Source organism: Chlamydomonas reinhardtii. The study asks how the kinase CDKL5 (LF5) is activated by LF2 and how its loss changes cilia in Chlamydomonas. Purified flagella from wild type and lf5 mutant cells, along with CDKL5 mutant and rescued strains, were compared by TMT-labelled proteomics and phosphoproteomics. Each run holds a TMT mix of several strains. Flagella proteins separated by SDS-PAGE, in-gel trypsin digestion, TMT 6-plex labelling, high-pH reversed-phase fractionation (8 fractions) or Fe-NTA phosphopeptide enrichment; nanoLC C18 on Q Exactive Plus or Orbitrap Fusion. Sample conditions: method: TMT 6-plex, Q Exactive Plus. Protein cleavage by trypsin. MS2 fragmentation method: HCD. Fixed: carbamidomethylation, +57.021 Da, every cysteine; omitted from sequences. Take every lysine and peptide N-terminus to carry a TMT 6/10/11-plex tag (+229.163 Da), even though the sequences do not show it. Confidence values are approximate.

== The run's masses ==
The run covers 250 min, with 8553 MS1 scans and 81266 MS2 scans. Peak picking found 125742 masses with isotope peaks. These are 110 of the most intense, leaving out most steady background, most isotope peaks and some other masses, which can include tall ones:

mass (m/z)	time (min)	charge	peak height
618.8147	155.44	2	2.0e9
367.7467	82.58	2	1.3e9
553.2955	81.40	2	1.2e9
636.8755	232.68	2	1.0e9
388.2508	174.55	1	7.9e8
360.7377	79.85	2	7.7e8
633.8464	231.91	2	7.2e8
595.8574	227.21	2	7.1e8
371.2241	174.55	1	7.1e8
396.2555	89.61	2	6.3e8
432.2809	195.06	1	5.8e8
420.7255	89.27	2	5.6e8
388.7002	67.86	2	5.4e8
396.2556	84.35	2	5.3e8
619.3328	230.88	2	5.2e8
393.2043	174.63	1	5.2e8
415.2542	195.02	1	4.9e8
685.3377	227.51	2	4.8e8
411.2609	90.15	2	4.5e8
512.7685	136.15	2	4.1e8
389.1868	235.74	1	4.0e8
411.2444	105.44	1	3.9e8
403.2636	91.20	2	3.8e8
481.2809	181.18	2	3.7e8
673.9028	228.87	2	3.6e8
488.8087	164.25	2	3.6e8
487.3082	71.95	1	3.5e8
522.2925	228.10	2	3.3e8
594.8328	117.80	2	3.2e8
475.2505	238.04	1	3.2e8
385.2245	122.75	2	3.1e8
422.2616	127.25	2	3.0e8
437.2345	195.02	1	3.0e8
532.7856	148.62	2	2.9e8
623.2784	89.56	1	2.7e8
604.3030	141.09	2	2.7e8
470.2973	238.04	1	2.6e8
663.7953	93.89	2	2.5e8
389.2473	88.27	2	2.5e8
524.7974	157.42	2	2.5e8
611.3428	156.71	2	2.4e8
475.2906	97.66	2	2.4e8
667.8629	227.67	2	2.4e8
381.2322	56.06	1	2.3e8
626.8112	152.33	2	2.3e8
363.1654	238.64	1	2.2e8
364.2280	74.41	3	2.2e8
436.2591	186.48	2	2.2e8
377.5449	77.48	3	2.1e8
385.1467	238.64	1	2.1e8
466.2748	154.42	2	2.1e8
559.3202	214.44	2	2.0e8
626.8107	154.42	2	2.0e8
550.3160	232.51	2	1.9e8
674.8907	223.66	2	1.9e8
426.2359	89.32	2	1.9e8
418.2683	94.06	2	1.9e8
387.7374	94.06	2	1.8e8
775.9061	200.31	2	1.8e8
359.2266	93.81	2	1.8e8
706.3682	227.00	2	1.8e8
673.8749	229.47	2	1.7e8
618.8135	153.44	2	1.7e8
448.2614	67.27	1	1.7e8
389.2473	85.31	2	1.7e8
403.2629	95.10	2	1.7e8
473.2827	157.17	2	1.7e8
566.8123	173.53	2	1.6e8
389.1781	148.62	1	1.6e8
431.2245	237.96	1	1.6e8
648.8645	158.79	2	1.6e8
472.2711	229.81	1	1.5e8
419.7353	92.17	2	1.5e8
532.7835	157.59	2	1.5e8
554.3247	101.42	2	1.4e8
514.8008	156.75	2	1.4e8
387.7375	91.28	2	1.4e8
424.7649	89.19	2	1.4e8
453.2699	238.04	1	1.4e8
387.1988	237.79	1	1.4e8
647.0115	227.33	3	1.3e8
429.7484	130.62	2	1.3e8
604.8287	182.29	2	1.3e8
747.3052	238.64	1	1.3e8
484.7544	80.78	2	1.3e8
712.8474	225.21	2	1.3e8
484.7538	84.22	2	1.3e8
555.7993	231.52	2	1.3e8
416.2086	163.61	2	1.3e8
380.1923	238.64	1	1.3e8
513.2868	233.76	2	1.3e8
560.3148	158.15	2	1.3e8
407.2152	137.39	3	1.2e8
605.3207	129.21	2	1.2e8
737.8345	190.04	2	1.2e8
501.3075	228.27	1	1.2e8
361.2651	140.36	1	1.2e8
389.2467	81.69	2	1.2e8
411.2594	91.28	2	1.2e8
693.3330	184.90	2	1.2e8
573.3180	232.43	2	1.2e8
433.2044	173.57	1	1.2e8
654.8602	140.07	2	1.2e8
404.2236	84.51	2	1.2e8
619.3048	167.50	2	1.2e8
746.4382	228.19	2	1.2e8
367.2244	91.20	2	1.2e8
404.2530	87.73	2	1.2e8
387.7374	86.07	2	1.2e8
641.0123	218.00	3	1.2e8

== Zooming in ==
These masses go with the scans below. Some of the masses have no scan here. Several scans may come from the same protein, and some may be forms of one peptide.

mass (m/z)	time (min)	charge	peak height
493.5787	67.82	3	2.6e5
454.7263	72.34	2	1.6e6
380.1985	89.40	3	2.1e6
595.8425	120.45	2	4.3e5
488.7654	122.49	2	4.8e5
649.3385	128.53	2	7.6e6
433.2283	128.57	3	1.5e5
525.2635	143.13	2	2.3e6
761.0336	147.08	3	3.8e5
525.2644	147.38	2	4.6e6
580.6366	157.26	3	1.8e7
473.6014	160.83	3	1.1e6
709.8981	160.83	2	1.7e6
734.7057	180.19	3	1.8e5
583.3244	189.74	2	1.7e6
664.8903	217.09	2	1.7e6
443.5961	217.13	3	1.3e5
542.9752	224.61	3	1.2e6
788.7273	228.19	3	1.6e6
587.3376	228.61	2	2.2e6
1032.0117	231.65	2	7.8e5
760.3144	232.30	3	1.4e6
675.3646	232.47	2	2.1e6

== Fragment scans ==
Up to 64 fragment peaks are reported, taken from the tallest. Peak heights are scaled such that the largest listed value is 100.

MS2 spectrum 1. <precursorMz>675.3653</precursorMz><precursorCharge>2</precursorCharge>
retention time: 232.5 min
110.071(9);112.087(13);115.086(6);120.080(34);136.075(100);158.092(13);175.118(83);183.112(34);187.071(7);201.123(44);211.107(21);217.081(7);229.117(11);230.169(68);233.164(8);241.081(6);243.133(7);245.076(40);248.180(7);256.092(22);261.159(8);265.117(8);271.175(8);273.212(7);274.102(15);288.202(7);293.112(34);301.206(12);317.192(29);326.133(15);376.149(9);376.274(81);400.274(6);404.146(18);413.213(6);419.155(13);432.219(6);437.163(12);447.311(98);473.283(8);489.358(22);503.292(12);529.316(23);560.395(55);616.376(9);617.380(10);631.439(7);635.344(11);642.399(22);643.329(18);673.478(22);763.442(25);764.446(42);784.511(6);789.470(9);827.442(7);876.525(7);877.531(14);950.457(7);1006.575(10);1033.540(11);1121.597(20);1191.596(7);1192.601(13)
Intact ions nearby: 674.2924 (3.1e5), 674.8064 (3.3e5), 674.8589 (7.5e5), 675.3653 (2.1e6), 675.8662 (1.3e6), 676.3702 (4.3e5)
Ion assignments: 175.118 y1 | 317.192 y3 | 432.219 y4 | 950.457 y8 | 301.206 b1 | 400.274 b2 | 529.316 b3 | 642.399 b4 | 789.470 b5 | 1033.540 b7 | 158.092 y1-17 | 273.212 a1 | 112.087 imm(R-17) | 120.080 imm(F) | 230.169 cleaved tag
Likeliest peptide: AVELFEDAAR
Confidence: 99%
Could also be: none
From: Uncharacterized protein (CHLRE_02g099150v5, A8I1Y7)

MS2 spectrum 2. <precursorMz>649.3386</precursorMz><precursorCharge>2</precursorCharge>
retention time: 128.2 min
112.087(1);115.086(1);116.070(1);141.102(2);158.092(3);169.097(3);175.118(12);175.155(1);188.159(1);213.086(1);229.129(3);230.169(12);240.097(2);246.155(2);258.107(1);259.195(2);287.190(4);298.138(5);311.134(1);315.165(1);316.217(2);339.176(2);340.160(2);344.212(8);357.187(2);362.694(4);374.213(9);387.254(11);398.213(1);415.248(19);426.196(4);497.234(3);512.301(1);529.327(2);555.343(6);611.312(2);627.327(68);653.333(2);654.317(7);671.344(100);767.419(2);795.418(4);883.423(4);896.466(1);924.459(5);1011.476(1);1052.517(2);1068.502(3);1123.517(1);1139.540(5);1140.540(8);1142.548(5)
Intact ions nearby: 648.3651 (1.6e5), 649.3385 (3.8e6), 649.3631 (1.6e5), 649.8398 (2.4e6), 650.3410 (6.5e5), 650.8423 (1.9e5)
Ion assignments: 175.118 y1 | 246.155 y2 | 374.213 y3 | 671.344 y6 | 883.423 y8 | 1011.476 y10 | 287.190 b1 | 344.212 b2 | 415.248 b3 | 512.301 b4 | 627.327 b5 | 795.418 b7 | 924.459 b8 | 1052.517 b9 | 158.092 y1-17 | 229.129 y2-17 | 357.187 y3-17 | 653.333 y6-18 | 654.317 y6-17 | 497.234 y10-18(2+) | 259.195 a1 | 316.217 a2 | 387.254 a3 | 767.419 a7 | 896.466 a8 | 141.102 int AP-28 | 169.097 int AP | 213.086 int PD | 240.097 int EQ-18 | 258.107 int EQ | 298.138 int PAE | 426.196 int PAEQ | 112.087 imm(R-17) | 230.169 cleaved tag
Likeliest peptide: GGAPDPAEQAR
Confidence: 99%
Could also be: none
From: Cilia- and flagella-associated protein 69 ARM repeats domain-containing protein (CHLRE_03g168200v5, A0A2K3DWV9)

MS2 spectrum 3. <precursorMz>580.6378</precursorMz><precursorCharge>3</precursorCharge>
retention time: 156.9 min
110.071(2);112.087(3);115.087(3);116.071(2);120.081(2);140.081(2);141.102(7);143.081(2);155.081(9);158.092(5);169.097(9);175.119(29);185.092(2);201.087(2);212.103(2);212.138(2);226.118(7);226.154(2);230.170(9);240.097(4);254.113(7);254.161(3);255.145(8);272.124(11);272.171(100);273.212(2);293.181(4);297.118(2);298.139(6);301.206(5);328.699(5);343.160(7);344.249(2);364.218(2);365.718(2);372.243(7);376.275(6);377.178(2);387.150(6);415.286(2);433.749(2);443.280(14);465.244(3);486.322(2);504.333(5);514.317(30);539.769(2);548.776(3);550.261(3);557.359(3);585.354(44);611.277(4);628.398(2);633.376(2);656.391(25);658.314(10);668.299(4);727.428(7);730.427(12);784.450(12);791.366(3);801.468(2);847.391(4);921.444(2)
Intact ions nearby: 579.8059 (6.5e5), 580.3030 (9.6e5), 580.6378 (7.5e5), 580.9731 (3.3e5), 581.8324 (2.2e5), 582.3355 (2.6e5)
Ion assignments: 175.119 y1 | 272.171 y2 | 658.314 y6 | 301.206 b1 | 372.243 b2 | 443.280 b3 | 514.317 b4 | 585.354 b5 | 656.391 b6 | 727.428 b7 | 784.450 b8 | 158.092 y1-17 | 254.161 y2-18 | 255.145 y2-17 | 273.212 a1 | 344.249 a2 | 415.286 a3 | 486.322 a4 | 557.359 a5 | 628.398 a6 | 115.087 int AA-28 | 141.102 int PA-28 | 143.081 int AA | 155.081 int GP | 169.097 int PA | 185.092 int PS | 201.087 int AE | 226.118 int AGP | 254.113 int PSS-18 | 272.124 int PSS | 298.139 int PAE | 387.150 int PSSD | 112.087 imm(R-17) | 230.170 cleaved tag
Likeliest peptide: AAAAAAAGPAEPSSDPR at M+1
Confidence: 90%
Could also be: none
From: Uncharacterized protein (CHLRE_09g389150v5, A0A2K3DDM6)

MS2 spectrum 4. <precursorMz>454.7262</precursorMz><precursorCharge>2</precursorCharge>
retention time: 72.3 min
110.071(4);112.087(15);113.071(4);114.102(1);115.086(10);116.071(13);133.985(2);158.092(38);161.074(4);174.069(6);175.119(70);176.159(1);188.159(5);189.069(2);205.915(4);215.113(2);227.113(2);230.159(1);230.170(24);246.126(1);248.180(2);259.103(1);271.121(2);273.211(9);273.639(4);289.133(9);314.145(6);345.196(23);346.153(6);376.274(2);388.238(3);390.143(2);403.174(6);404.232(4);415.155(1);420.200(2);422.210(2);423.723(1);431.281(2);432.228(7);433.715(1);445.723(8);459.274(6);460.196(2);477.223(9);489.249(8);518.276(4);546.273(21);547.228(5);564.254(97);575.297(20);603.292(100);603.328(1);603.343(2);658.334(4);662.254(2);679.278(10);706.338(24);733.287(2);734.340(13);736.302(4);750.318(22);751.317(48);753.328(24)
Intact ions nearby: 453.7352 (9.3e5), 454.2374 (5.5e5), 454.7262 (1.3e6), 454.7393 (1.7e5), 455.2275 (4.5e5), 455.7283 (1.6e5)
Ion assignments: 175.119 y1 | 420.200 y4 | 477.223 y5 | 564.254 y6 | 345.196 b1 | 432.228 b2 | 489.249 b3 | 546.273 b4 | 603.292 b5 | 158.092 y1-17 | 289.133 y2-17 | 346.153 y3-17 | 403.174 y4-17 | 460.196 y5-17 | 547.228 y6-17 | 404.232 a2 | 518.276 a4 | 575.297 a5 | 445.723 precursor-18(2+) | 161.074 int GM-28 | 189.069 int GM | 259.103 int SGGG | 112.087 imm(R-17) | 230.170 cleaved tag
Likeliest peptide: DSGGGMR
Confidence: 99%
Could also be: none
From: Ion transport domain-containing protein (CHLRE_02g112200v5, A0A2K3E314)

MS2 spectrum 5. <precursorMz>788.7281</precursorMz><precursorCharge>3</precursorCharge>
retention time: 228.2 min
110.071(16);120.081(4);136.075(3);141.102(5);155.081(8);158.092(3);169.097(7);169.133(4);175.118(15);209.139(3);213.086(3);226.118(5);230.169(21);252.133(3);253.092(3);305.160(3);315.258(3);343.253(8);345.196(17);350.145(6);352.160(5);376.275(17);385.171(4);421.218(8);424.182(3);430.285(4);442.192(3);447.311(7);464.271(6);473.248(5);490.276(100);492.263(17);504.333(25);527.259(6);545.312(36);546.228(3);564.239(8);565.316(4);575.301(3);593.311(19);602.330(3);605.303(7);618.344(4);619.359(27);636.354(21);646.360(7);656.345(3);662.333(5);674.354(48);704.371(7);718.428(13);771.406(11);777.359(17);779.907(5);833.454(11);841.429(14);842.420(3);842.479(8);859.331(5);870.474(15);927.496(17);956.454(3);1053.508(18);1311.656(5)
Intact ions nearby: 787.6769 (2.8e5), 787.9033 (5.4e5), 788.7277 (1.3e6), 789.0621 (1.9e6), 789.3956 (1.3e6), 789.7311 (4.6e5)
Ion assignments: 175.118 y1 | 490.276 y4 | 605.303 y5 | 704.371 y6 | 841.429 y7 | 421.218 y7(2+) | 956.454 y8 | 1053.508 y9 | 527.259 y9(2+) | 343.253 b1 | 430.285 b2 | 545.312 b3 | 674.354 b4 | 771.406 b5 | 870.474 b6 | 927.496 b7 | 1311.656 b11 | 158.092 y1-17 | 305.160 y2-17 | 473.248 y4-17 | 656.345 b4-18 | 315.258 a1 | 646.360 a4 | 842.479 a6 | 141.102 int PA-28 | 155.081 int GP | 169.097 int PA | 213.086 int DP | 226.118 int GPA | 253.092 int DH | 350.145 int PDH | 352.160 int DHV | 385.171 int PATD | 564.239 int PDHVD | 110.071 imm(H) | 120.081 imm(F) | 230.169 cleaved tag
Likeliest peptide: LSDEPVGPATDPDHVDPAFR
Confidence: 99%
Could also be: none
From: Deoxyhypusine synthase (CHLRE_01g018950v5, A0A2K3E612)

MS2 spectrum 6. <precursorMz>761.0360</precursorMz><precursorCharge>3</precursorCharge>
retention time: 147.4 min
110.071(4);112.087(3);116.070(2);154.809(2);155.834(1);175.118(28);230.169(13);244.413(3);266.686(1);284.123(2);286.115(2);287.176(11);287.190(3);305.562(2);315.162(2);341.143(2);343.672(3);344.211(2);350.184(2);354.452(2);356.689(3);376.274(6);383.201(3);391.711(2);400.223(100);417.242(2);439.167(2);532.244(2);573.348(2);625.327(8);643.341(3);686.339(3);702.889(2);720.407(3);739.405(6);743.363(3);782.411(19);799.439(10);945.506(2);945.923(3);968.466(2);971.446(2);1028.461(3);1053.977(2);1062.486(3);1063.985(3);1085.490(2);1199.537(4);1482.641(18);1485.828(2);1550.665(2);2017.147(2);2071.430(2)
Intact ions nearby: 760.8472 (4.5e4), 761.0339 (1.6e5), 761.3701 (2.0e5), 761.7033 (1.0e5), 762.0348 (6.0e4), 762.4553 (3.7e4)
Ion assignments: 175.118 y1 | 417.242 y3 | 573.348 y4 | 287.176 y4(2+) | 799.439 y6 | 400.223 y6(2+) | 287.190 b1 | 344.211 b2 | 686.339 b8 | 743.363 b9 | 971.446 b13 | 1028.461 b14 | 1085.490 b15 | 1199.537 b17 | 1482.641 b20 | 1053.977 b25(2+) | 782.411 y6-17 | 391.711 y6-17(2+) | 968.466 y8-17 | 284.123 int PAD | 341.143 int GPAD | 383.201 int PER | 625.327 int PERLE | 112.087 imm(R-17) | 230.169 cleaved tag
Likeliest peptide: GGGGGGGGGGGGGGGGGPADPERLER
Confidence: 90%
Could also be: none
From: Ion transport domain-containing protein (CHLRE_02g112200v5, A0A2K3E314)

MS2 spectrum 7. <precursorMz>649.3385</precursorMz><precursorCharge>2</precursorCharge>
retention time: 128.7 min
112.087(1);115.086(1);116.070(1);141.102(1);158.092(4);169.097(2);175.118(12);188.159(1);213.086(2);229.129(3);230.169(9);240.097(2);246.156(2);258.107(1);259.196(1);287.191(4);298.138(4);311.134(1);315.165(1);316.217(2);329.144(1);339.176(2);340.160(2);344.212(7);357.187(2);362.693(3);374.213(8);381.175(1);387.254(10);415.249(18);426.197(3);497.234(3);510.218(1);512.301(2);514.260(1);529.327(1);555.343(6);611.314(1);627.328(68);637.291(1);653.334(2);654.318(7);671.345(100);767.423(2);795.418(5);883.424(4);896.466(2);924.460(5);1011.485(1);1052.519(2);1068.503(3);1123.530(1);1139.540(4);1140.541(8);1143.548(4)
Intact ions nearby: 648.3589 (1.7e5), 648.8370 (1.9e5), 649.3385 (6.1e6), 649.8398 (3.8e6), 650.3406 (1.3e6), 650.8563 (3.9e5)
Same precursor as scan 2. Shared peaks include scan 2's b8, b9, y1, y2, y3, y6, y8 and y10.
Ion assignments: 175.118 y1 | 246.156 y2 | 374.213 y3 | 671.345 y6 | 883.424 y8 | 1011.485 y10 | 287.191 b1 | 344.212 b2 | 415.249 b3 | 512.301 b4 | 627.328 b5 | 795.418 b7 | 924.460 b8 | 1052.519 b9 | 158.092 y1-17 | 229.129 y2-17 | 357.187 y3-17 | 653.334 y6-18 | 654.318 y6-17 | 497.234 y10-18(2+) | 259.196 a1 | 316.217 a2 | 387.254 a3 | 767.423 a7 | 896.466 a8 | 141.102 int AP-28 | 169.097 int AP | 213.086 int PD | 240.097 int EQ-18 | 258.107 int EQ | 298.138 int PAE | 311.134 int AEQ-18 | 329.144 int AEQ | 381.175 int APDP | 426.197 int PAEQ | 510.218 int PDPAE | 112.087 imm(R-17) | 230.169 cleaved tag
Likeliest peptide: GGAPDPAEQAR
Confidence: 99%
Could also be: none
From: Cilia- and flagella-associated protein 69 ARM repeats domain-containing protein (CHLRE_03g168200v5, A0A2K3DWV9)

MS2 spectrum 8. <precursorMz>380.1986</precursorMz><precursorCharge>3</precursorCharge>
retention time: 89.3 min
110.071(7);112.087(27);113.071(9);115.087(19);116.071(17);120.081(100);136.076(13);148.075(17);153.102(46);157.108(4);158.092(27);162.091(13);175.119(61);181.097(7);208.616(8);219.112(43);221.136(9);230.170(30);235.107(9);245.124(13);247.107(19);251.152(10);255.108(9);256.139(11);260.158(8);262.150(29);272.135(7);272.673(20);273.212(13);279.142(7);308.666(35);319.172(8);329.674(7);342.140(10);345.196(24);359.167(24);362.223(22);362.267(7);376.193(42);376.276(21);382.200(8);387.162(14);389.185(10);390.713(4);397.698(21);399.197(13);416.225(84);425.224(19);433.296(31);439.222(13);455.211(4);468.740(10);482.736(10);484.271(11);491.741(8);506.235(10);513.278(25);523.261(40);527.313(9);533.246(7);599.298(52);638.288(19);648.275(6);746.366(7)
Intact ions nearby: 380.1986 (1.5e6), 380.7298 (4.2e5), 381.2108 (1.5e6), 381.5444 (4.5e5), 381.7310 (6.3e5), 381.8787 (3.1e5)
Ion assignments: 175.119 y1 | 262.150 y2 | 376.193 y3 | 523.261 y4 | 638.288 y5 | 397.698 y6(2+) | 345.196 b1 | 251.152 b2(2+) | 308.666 b3(2+) | 382.200 b4(2+) | 439.222 b5(2+) | 482.736 b6(2+) | 157.108 y1-18 | 158.092 y1-17 | 245.124 y2-17 | 359.167 y3-17 | 506.235 y4-17 | 389.185 y6-17(2+) | 484.271 b2-17 | 599.298 b3-17 | 746.366 b4-17 | 272.135 int RD | 533.246 int RDFN | 112.087 imm(R-17) | 120.081 imm(F) | 230.170 cleaved tag
Likeliest peptide: DRDFNSR
Confidence: 99%
Could also be: none
From: Ion transport domain-containing protein (CHLRE_02g112200v5, A0A2K3E314)

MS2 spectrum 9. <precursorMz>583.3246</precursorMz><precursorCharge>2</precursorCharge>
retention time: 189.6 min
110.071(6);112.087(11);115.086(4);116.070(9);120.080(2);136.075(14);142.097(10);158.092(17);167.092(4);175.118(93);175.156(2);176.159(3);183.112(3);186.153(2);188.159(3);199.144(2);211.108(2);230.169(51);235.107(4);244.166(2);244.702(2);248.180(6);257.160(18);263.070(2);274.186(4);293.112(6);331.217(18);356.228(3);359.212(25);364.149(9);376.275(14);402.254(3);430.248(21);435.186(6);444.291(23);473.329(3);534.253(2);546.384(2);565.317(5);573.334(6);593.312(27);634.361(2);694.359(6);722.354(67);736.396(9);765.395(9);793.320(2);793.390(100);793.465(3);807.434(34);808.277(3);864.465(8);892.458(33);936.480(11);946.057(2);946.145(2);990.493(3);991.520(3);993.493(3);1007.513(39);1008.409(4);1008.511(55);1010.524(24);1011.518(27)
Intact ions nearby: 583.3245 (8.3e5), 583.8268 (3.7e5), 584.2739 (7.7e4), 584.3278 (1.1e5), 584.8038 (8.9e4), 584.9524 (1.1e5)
Ion assignments: 175.118 y1 | 274.186 y2 | 444.291 y4 | 573.334 y5 | 736.396 y6 | 807.434 y7 | 359.212 b1 | 430.248 b2 | 593.312 b3 | 722.354 b4 | 793.390 b5 | 892.458 b6 | 991.520 b7 | 158.092 y1-17 | 257.160 y2-17 | 356.228 y3-17 | 331.217 a1 | 402.254 a2 | 565.317 a3 | 694.359 a4 | 765.395 a5 | 864.465 a6 | 199.144 int VV | 235.107 int AY | 293.112 int YE | 364.149 int AYE | 435.186 int AYEA | 112.087 imm(R-17) | 136.075 imm(Y) | 230.169 cleaved tag
Likeliest peptide: EAYEAVVR
Confidence: 99%
Could also be: none
From: UspA domain-containing protein (CHLRE_16g649650v5, A0A2K3CST4)

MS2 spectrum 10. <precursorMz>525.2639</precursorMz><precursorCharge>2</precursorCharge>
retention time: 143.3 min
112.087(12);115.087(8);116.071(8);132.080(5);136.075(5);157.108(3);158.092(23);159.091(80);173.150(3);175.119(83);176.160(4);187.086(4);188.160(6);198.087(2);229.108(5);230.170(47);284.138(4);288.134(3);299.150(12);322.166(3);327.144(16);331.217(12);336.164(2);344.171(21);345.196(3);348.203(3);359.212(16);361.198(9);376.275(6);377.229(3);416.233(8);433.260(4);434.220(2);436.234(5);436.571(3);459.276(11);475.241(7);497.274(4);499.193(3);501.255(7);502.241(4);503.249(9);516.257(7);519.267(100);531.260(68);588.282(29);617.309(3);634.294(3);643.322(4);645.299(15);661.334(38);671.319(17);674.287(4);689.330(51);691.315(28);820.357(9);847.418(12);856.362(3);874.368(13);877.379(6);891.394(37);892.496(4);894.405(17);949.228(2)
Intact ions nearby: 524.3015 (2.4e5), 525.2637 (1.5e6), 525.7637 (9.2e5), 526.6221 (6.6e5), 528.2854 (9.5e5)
Ion assignments: 175.119 y1 | 361.198 y2 | 519.267 y4 | 634.294 y5 | 691.315 y6 | 359.212 b1 | 416.233 b2 | 531.260 b3 | 588.282 b4 | 689.330 b5 | 157.108 y1-18 | 158.092 y1-17 | 344.171 y2-17 | 501.255 y4-18 | 502.241 y4-17 | 674.287 y6-17 | 671.319 b5-18 | 331.217 a1 | 661.334 a5 | 516.257 precursor-18(2+) | 288.134 int TW | 112.087 imm(R-17) | 159.091 imm(W) | 230.170 cleaved tag
Likeliest peptide: EGN[+0.9840]GTWR
Confidence: 99%
Could also be: none
From: Enoyl reductase (ER) domain-containing protein (CHLRE_11g476550v5, A8J6Y3)

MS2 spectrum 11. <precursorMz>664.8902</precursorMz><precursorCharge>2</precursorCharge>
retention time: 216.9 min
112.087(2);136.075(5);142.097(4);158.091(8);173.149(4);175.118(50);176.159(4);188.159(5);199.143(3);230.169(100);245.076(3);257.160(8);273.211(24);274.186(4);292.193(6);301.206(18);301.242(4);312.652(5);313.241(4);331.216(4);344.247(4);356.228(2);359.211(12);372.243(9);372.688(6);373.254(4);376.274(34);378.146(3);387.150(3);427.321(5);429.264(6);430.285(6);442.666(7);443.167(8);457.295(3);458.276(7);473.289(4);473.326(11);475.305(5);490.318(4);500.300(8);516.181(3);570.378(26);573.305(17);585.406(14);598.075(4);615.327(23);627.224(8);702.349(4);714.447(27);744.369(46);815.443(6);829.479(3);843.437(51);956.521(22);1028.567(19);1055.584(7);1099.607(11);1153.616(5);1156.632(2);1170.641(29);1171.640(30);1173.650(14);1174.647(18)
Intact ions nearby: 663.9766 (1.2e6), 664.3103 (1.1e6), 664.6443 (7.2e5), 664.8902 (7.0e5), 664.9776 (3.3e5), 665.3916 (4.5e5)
Ion assignments: 175.118 y1 | 274.186 y2 | 373.254 y3 | 585.406 y5 | 714.447 y6 | 829.479 y7 | 1028.567 y10 | 301.206 b1 | 372.243 b2 | 429.264 b3 | 500.300 b4 | 615.327 b5 | 744.369 b6 | 843.437 b7 | 956.521 b8 | 1055.584 b9 | 158.091 y1-17 | 257.160 y2-17 | 356.228 y3-17 | 273.211 a1 | 344.247 a2 | 815.443 a7 | 199.143 int VV | 245.076 int DE | 112.087 imm(R-17) | 230.169 cleaved tag
Likeliest peptide: AAGADEVIVVR
Confidence: 99%
Could also be: none
From: Enoyl reductase (ER) domain-containing protein (CHLRE_11g476550v5, A8J6Y3)

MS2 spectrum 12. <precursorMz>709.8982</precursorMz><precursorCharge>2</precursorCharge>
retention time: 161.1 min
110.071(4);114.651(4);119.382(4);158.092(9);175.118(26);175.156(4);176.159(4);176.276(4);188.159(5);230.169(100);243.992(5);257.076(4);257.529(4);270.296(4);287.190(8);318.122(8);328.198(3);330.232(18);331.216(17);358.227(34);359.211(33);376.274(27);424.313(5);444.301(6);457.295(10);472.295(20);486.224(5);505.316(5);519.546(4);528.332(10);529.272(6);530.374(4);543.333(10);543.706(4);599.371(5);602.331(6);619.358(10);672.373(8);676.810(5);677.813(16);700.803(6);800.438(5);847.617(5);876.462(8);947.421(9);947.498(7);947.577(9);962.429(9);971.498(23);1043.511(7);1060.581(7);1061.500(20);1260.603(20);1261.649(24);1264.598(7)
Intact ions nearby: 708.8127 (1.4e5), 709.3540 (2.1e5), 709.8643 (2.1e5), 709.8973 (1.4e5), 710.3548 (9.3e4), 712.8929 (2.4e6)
Ion assignments: 376.274 y1 | 505.316 y2 | 619.358 y3 | 876.462 y5 | 947.498 y6 | 1060.581 y7 | 359.211 b1 | 472.295 b2 | 543.333 b3 | 672.373 b4 | 800.438 b5 | 1043.511 b7 | 602.331 y3-17 | 331.216 a1 | 444.301 a2 | 230.169 cleaved tag
Likeliest peptide: EIAEQNEK
Confidence: 99%
Could also be: none
From: Uncharacterized protein (CHLRE_02g099150v5, A8I1Y7)
Likely interfering peptide: QVAANEEICR, 2+, precursor 709.87. Ions: 175.118 y1 | 457.295 b2 | 528.332 b3 | 599.371 b4 | 962.429 y8 | 971.498 b7 | 1061.500 y9

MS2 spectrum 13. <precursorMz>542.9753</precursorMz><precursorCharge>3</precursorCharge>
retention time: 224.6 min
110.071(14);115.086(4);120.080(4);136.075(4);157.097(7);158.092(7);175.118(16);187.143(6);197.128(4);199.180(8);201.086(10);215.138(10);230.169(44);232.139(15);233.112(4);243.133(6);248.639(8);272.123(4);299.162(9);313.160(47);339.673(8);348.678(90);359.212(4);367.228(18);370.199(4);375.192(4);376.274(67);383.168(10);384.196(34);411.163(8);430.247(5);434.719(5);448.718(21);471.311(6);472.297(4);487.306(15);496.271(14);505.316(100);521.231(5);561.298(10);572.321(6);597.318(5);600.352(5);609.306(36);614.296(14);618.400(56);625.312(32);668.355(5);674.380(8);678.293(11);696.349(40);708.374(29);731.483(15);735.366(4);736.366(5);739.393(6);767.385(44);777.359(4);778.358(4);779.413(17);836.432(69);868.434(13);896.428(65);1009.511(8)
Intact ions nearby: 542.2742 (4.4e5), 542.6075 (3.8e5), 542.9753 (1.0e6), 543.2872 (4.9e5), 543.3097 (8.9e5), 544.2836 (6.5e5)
Ion assignments: 376.274 y1 | 505.316 y2 | 618.400 y3 | 731.483 y4 | 367.228 b1 | 496.271 b2 | 248.639 b2(2+) | 625.312 b3 | 313.160 b3(2+) | 696.349 b4 | 348.678 b4(2+) | 767.385 b5 | 384.196 b5(2+) | 896.428 b6 | 448.718 b6(2+) | 1009.511 b7 | 487.306 y2-18 | 339.673 b4-18(2+) | 375.192 b5-18(2+) | 597.318 a3 | 668.355 a4 | 739.393 a5 | 868.434 a6 | 201.086 int EA | 215.138 int EL-28 | 243.133 int EL | 272.123 int EAA | 110.071 imm(H) | 230.169 cleaved tag
Likeliest peptide: HEEAAELLEK
Confidence: 99%
Could also be: none
From: Uncharacterized protein (CHLRE_02g099150v5, A8I1Y7)

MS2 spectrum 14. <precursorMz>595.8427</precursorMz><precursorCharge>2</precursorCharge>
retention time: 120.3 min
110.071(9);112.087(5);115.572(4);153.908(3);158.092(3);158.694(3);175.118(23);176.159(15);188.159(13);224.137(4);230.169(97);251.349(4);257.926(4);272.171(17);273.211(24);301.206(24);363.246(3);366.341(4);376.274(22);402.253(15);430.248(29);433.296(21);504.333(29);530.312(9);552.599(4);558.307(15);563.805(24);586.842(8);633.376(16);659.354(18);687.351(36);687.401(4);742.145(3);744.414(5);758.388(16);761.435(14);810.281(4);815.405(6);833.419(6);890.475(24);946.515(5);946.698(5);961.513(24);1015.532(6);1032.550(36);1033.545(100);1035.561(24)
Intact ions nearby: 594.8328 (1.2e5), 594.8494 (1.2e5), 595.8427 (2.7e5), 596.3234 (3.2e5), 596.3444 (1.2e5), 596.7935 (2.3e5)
Ion assignments: 376.274 y1 | 433.296 y2 | 504.333 y3 | 633.376 y4 | 761.435 y5 | 890.475 y6 | 301.206 b1 | 430.248 b2 | 558.307 b3 | 687.351 b4 | 758.388 b5 | 815.405 b6 | 744.414 y5-17 | 273.211 a1 | 402.253 a2 | 530.312 a3 | 659.354 a4 | 230.169 cleaved tag
Likeliest peptide: AEQEAGK
Confidence: 99%
Could also be: none
From: Deoxyhypusine synthase (CHLRE_01g018950v5, A0A2K3E612)

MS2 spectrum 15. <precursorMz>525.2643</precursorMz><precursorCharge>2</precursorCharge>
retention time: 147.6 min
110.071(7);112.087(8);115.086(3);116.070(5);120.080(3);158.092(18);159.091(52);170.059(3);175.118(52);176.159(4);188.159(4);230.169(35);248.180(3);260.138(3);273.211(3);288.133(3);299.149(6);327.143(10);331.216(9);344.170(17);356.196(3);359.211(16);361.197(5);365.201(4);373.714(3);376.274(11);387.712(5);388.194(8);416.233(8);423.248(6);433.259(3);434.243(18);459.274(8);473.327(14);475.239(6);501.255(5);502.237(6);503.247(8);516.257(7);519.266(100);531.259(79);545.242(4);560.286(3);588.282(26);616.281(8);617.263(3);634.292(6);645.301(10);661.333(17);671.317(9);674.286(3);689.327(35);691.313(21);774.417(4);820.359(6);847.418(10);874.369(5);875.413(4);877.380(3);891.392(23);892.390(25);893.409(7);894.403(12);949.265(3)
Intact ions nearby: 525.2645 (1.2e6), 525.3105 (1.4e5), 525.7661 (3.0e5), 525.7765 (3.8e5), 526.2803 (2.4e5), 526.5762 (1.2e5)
Same precursor as scan 10, but 4 min later. Recurring here: scan 10's b3, b4, b5, y1, y2, y4, y5 and y6.
Ion assignments: 175.118 y1 | 361.197 y2 | 519.266 y4 | 260.138 y4(2+) | 634.292 y5 | 691.313 y6 | 359.211 b1 | 416.233 b2 | 531.259 b3 | 588.282 b4 | 689.327 b5 | 875.413 b6 | 158.092 y1-17 | 344.170 y2-17 | 501.255 y4-18 | 502.237 y4-17 | 616.281 y5-18 | 617.263 y5-17 | 674.286 y6-17 | 671.317 b5-18 | 331.216 a1 | 560.286 a4 | 661.333 a5 | 516.257 precursor-18(2+) | 288.133 int TW | 112.087 imm(R-17) | 159.091 imm(W) | 230.169 cleaved tag
Likeliest peptide: EGN[+0.9840]GTWR
Confidence: 99%
Could also be: none
From: Enoyl reductase (ER) domain-containing protein (CHLRE_11g476550v5, A8J6Y3)

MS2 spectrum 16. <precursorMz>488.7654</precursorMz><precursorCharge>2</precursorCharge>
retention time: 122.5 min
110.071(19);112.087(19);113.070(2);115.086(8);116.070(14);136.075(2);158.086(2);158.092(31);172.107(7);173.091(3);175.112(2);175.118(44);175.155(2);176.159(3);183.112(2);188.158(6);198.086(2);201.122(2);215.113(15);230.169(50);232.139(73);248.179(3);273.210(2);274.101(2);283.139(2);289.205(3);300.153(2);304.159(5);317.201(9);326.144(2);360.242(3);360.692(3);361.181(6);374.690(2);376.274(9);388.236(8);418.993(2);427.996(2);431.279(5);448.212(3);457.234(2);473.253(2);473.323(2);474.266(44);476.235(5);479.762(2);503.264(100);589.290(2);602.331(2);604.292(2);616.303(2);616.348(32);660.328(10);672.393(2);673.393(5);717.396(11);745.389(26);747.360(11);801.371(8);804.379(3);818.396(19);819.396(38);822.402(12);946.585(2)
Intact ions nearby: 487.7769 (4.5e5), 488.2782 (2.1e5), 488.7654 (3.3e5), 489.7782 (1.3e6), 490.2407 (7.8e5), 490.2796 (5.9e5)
Ion assignments: 175.118 y1 | 232.139 y2 | 361.181 y3 | 474.266 y4 | 589.290 y5 | 660.328 y6 | 317.201 b1 | 388.236 b2 | 503.264 b3 | 616.348 b4 | 745.389 b5 | 158.092 y1-17 | 215.113 y2-17 | 457.234 y4-17 | 289.205 a1 | 360.242 a2 | 717.396 a5 | 479.762 precursor-18(2+) | 300.153 int ADL | 112.087 imm(R-17) | 230.169 cleaved tag
Likeliest peptide: SADLEGR
Confidence: 99%
Could also be: none
From: Nicotinate-nucleotide pyrophosphorylase [carboxylating] (CHLRE_02g141200v5, A8J0N3)

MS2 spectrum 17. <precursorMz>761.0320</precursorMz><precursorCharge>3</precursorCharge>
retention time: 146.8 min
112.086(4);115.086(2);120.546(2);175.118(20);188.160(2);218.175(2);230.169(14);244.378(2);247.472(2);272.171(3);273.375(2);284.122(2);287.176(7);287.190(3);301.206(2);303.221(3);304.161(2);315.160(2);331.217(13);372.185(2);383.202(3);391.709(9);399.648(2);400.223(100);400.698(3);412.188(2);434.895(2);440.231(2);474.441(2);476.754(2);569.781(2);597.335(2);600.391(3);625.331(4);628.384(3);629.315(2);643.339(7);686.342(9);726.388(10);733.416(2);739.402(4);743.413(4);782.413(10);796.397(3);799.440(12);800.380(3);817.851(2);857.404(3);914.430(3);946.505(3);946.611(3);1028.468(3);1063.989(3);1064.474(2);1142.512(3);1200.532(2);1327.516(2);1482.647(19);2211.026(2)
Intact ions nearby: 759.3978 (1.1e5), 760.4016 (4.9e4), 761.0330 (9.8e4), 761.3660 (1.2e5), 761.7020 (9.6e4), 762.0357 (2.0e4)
The same precursor as scan 6. Recurring here: scan 6's b1, b8, b14, b20, y1, y4(2+), y6 and y6(2+).
Ion assignments: 175.118 y1 | 304.161 y2 | 287.176 y4(2+) | 799.440 y6 | 400.223 y6(2+) | 287.190 b1 | 629.315 b7 | 686.342 b8 | 800.380 b10 | 857.404 b11 | 914.430 b12 | 1028.468 b14 | 1142.512 b16 | 1482.647 b20 | 782.413 y6-17 | 391.709 y6-17(2+) | 284.122 int PAD | 383.202 int PER | 625.331 int PERLE | 112.086 imm(R-17) | 230.169 cleaved tag
Likeliest peptide: GGGGGGGGGGGGGGGGGPADPERLER
Confidence: 90%
Could also be: none
From: Ion transport domain-containing protein (CHLRE_02g112200v5, A0A2K3E314)

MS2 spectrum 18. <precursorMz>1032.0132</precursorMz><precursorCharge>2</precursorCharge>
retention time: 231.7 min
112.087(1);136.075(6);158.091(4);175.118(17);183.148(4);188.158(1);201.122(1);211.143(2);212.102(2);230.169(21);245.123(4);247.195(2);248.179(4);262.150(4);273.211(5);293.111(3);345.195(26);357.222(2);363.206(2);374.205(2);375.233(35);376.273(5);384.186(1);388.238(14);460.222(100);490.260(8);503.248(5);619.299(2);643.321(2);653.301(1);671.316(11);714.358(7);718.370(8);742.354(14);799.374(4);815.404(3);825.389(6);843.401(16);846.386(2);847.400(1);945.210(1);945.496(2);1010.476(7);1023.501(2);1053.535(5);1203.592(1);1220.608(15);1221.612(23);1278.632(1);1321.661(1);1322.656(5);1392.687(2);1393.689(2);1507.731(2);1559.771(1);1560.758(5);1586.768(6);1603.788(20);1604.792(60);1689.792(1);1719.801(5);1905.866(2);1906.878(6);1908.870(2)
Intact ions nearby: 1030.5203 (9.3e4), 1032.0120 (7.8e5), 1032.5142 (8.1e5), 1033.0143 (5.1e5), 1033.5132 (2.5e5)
Ion assignments: 175.118 y1 | 262.150 y2 | 375.233 y3 | 490.260 y4 | 619.299 y5 | 718.370 y6 | 1010.476 y8 | 1220.608 y10 | 1321.661 y11 | 1392.687 y12 | 1603.788 y14 | 345.195 b1 | 460.222 b2 | 671.316 b4 | 742.354 b5 | 843.401 b6 | 1053.535 b8 | 158.091 y1-17 | 245.123 y2-17 | 357.222 y3-18 | 1203.592 y10-17 | 1586.768 y14-17 | 653.301 b4-18 | 825.389 b6-18 | 643.321 a4 | 714.358 a5 | 815.404 a6 | 1023.501 precursor-17(2+) | 183.148 int PI-28 | 201.122 int IS | 211.143 int PI | 212.102 int PN | 293.111 int YE | 374.205 int PIY | 384.186 int PNAT | 503.248 int PIYE | 112.087 imm(R-17) | 136.075 imm(Y) | 230.169 cleaved tag | 1393.689 y12+i
Likeliest peptide: DDPNATPIYEVEDISR
Confidence: 99%
Could also be: none
From: PUA domain-containing protein (CHLRE_17g705700v5, A0A2K3CP88)

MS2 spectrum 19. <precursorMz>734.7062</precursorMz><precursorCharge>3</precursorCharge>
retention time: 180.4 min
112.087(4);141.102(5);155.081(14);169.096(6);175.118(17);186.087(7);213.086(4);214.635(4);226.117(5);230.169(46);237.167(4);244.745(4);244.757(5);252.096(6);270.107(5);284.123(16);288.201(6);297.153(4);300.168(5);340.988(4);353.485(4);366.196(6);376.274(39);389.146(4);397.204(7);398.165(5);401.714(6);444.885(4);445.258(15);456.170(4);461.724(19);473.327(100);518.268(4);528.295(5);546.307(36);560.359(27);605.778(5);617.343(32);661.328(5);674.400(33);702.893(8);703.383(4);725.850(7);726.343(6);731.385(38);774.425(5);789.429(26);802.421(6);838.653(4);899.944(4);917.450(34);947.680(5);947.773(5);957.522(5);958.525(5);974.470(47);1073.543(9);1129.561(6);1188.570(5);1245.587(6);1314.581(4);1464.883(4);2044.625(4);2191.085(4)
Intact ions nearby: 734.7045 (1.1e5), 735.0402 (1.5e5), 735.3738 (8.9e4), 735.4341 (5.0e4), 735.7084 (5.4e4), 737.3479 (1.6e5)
Ion assignments: 376.274 y1 | 473.327 y2 | 237.167 y2(2+) | 560.359 y3 | 674.400 y4 | 789.429 y5 | 957.522 y7 | 1129.561 y9 | 445.258 b3 | 546.307 b4 | 617.343 b5 | 731.385 b6 | 802.421 b7 | 917.450 b8 | 974.470 b9 | 1073.543 b10 | 1188.570 b11 | 1245.587 b12 | 528.295 b4-18 | 774.425 a7 | 141.102 int PA-28 | 155.081 int GP | 169.096 int PA | 186.087 int AN | 226.117 int GPA | 270.107 int DGP | 284.123 int PAD | 398.165 int PADN | 230.169 cleaved tag | 958.525 y7+i
Likeliest peptide: GSATANADGVDGPADNSPK
Confidence: 99%
Could also be: none
From: Ion transport domain-containing protein (CHLRE_02g112200v5, A0A2K3E314)

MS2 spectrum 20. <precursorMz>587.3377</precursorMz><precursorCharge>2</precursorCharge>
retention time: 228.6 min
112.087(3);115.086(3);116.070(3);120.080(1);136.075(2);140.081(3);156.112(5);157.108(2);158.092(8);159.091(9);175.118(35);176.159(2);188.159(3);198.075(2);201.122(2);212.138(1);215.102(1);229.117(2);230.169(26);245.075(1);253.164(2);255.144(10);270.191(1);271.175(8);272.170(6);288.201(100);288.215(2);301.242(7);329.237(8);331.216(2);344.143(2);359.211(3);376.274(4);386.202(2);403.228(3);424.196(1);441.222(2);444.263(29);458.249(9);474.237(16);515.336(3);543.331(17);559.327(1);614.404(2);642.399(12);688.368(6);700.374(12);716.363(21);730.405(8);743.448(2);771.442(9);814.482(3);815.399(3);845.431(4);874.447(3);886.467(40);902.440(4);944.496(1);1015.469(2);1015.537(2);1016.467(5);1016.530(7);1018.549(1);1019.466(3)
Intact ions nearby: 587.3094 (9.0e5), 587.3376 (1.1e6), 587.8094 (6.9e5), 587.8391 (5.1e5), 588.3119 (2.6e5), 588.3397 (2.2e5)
Ion assignments: 175.118 y1 | 288.201 y2 | 403.228 y3 | 730.405 y6 | 845.431 y7 | 329.237 b1 | 444.263 b2 | 543.331 b3 | 642.399 b4 | 771.442 b5 | 886.467 b6 | 157.108 y1-18 | 158.092 y1-17 | 270.191 y2-18 | 271.175 y2-17 | 386.202 y3-17 | 301.242 a1 | 515.336 a3 | 614.404 a4 | 743.448 a5 | 201.122 int VE-28 | 215.102 int DV | 229.117 int VE | 245.075 int ED | 344.143 int VED | 112.087 imm(R-17) | 230.169 cleaved tag
Likeliest peptide: VDVVEDIR
Confidence: 99%
Could also be: none
From: Deoxyhypusine synthase (CHLRE_01g018950v5, A0A2K3E612)
Likely interfering peptide: EDLEWPR, 2+, precursor 587.31. Ions: 272.170 y2 | 458.249 y3 | 474.237 b2 | 700.374 y5 | 716.363 b4 | 815.399 y6 | 902.440 b5

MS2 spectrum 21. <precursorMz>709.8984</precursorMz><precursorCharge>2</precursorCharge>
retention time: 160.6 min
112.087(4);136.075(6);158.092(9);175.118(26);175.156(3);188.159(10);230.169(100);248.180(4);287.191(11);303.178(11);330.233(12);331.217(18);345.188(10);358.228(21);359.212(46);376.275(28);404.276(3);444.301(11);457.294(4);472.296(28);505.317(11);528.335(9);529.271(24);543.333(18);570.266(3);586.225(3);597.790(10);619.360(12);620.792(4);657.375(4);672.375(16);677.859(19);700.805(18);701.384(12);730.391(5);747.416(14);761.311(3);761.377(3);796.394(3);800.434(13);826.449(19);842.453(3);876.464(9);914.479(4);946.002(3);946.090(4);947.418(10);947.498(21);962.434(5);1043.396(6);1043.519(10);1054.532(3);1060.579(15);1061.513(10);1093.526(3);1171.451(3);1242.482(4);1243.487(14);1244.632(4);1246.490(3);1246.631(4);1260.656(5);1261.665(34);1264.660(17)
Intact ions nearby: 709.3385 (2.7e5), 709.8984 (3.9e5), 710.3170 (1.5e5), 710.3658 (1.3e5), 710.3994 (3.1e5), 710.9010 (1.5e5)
The same precursor as scan 12. Recurring here: scan 12's b5, b7, y1, y2, y3, y5, y6 and y7.
Ion assignments: 376.275 y1 | 505.317 y2 | 619.360 y3 | 747.416 y4 | 876.464 y5 | 947.498 y6 | 1060.579 y7 | 359.212 b1 | 472.296 b2 | 543.333 b3 | 672.375 b4 | 800.434 b5 | 914.479 b6 | 1043.519 b7 | 730.391 y4-17 | 331.217 a1 | 444.301 a2 | 701.384 precursor-17(2+) | 230.169 cleaved tag
Likeliest peptide: EIAEQNEK
Confidence: 99%
Could also be: none
From: Uncharacterized protein (CHLRE_02g099150v5, A8I1Y7)

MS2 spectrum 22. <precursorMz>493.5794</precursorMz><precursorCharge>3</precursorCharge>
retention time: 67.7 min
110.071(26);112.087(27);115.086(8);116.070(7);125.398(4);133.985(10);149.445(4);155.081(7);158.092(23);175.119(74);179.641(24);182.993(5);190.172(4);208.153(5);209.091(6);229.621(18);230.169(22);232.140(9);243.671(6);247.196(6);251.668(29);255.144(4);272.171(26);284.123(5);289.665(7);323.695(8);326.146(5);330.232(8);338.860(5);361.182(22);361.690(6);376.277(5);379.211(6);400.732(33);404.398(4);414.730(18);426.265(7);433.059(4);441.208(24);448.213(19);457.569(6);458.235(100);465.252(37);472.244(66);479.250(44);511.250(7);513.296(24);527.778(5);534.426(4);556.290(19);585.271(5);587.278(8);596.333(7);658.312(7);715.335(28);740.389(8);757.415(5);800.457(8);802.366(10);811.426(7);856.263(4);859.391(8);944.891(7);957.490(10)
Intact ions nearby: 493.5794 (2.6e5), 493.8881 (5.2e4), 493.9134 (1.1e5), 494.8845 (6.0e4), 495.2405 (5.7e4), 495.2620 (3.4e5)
Ion assignments: 175.119 y1 | 361.182 y3 | 458.235 y4 | 229.621 y4(2+) | 587.278 y5 | 658.312 y6 | 715.335 y7 | 802.366 y8 | 511.250 b8(2+) | 158.092 y1-17 | 441.208 y4-17 | 426.265 b2-17 | 513.296 b3-17 | 757.415 b6-64 | 957.490 b8-64 | 472.244 precursor-64(3+) | 284.123 int EPG | 112.087 imm(R-17) | 230.169 cleaved tag
Likeliest peptide: RGSM[+15.9949]SGAEPGER
Confidence: 95%
Could also be: none
From: Ion transport domain-containing protein (CHLRE_02g112200v5, A0A2K3E314)

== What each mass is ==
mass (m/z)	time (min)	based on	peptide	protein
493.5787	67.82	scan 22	RGSM[+15.9949]SGAEPGER	Ion transport domain-containing protein (A0A2K3E314)
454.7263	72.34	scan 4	DSGGGMR	Ion transport domain-containing protein (A0A2K3E314)
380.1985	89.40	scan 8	DRDFNSR	Ion transport domain-containing protein (A0A2K3E314)
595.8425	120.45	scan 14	AEQEAGK	Deoxyhypusine synthase (A0A2K3E612)
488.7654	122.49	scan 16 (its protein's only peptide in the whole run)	SADLEGR	Nicotinate-nucleotide pyrophosphorylase [carboxylating] (A8J0N3) (rests on one peptide)
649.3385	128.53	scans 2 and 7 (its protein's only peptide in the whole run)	GGAPDPAEQAR	Cilia- and flagella-associated protein 69 ARM repeats domain-containing protein (A0A2K3DWV9) (rests on one peptide)
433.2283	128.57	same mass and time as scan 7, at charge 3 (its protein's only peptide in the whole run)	GGAPDPAEQAR	Cilia- and flagella-associated protein 69 ARM repeats domain-containing protein (A0A2K3DWV9) (rests on one peptide)
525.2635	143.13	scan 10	EGN[+0.9840]GTWR	Enoyl reductase (ER) domain-containing protein (A8J6Y3)
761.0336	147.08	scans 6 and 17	GGGGGGGGGGGGGGGGGPADPERLER	Ion transport domain-containing protein (A0A2K3E314)
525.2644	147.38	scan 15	EGN[+0.9840]GTWR	Enoyl reductase (ER) domain-containing protein (A8J6Y3)
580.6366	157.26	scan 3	AAAAAAAGPAEPSSDPR at M+1	Uncharacterized protein (A0A2K3DDM6)
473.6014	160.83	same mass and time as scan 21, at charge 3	EIAEQNEK	Uncharacterized protein (A8I1Y7)
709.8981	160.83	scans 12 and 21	EIAEQNEK	Uncharacterized protein (A8I1Y7)
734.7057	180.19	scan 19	GSATANADGVDGPADNSPK	Ion transport domain-containing protein (A0A2K3E314)
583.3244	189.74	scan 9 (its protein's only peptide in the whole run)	EAYEAVVR	UspA domain-containing protein (A0A2K3CST4) (rests on one peptide)
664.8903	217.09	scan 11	AAGADEVIVVR	Enoyl reductase (ER) domain-containing protein (A8J6Y3)
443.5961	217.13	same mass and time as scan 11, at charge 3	AAGADEVIVVR	Enoyl reductase (ER) domain-containing protein (A8J6Y3)
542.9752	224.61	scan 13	HEEAAELLEK	Uncharacterized protein (A8I1Y7)
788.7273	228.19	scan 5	LSDEPVGPATDPDHVDPAFR	Deoxyhypusine synthase (A0A2K3E612)
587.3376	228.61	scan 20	VDVVEDIR	Deoxyhypusine synthase (A0A2K3E612)
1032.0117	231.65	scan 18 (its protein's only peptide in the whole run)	DDPNATPIYEVEDISR	PUA domain-containing protein (A0A2K3CP88) (rests on one peptide)
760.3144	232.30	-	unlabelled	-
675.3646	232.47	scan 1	AVELFEDAAR	Uncharacterized protein (A8I1Y7)

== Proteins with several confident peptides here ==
- Scans 1, 12, 13 and 21: 3 peptides of Uncharacterized protein (CHLRE_02g099150v5, A8I1Y7). These scans cover residues 31-40, 119-126 and 173-182 of its 303 residues.
- Scans 4, 6, 8, 17, 19 and 22: 5 peptides of Ion transport domain-containing protein (CHLRE_02g112200v5, A0A2K3E314). These scans cover residues 8-26, 1306-1317, 1654-1660, 1808-1814 and 2433-2458 of its 2986 residues.
- Scans 5, 14 and 20: 3 peptides of Deoxyhypusine synthase (CHLRE_01g018950v5, A0A2K3E612). These scans cover residues 26-45, 210-217 and 325-331 of its 349 residues.
- Scans 10, 11 and 15: 2 peptides of Enoyl reductase (ER) domain-containing protein (CHLRE_11g476550v5, A8J6Y3). These scans cover residues 107-113 and 200-210 of its 347 residues.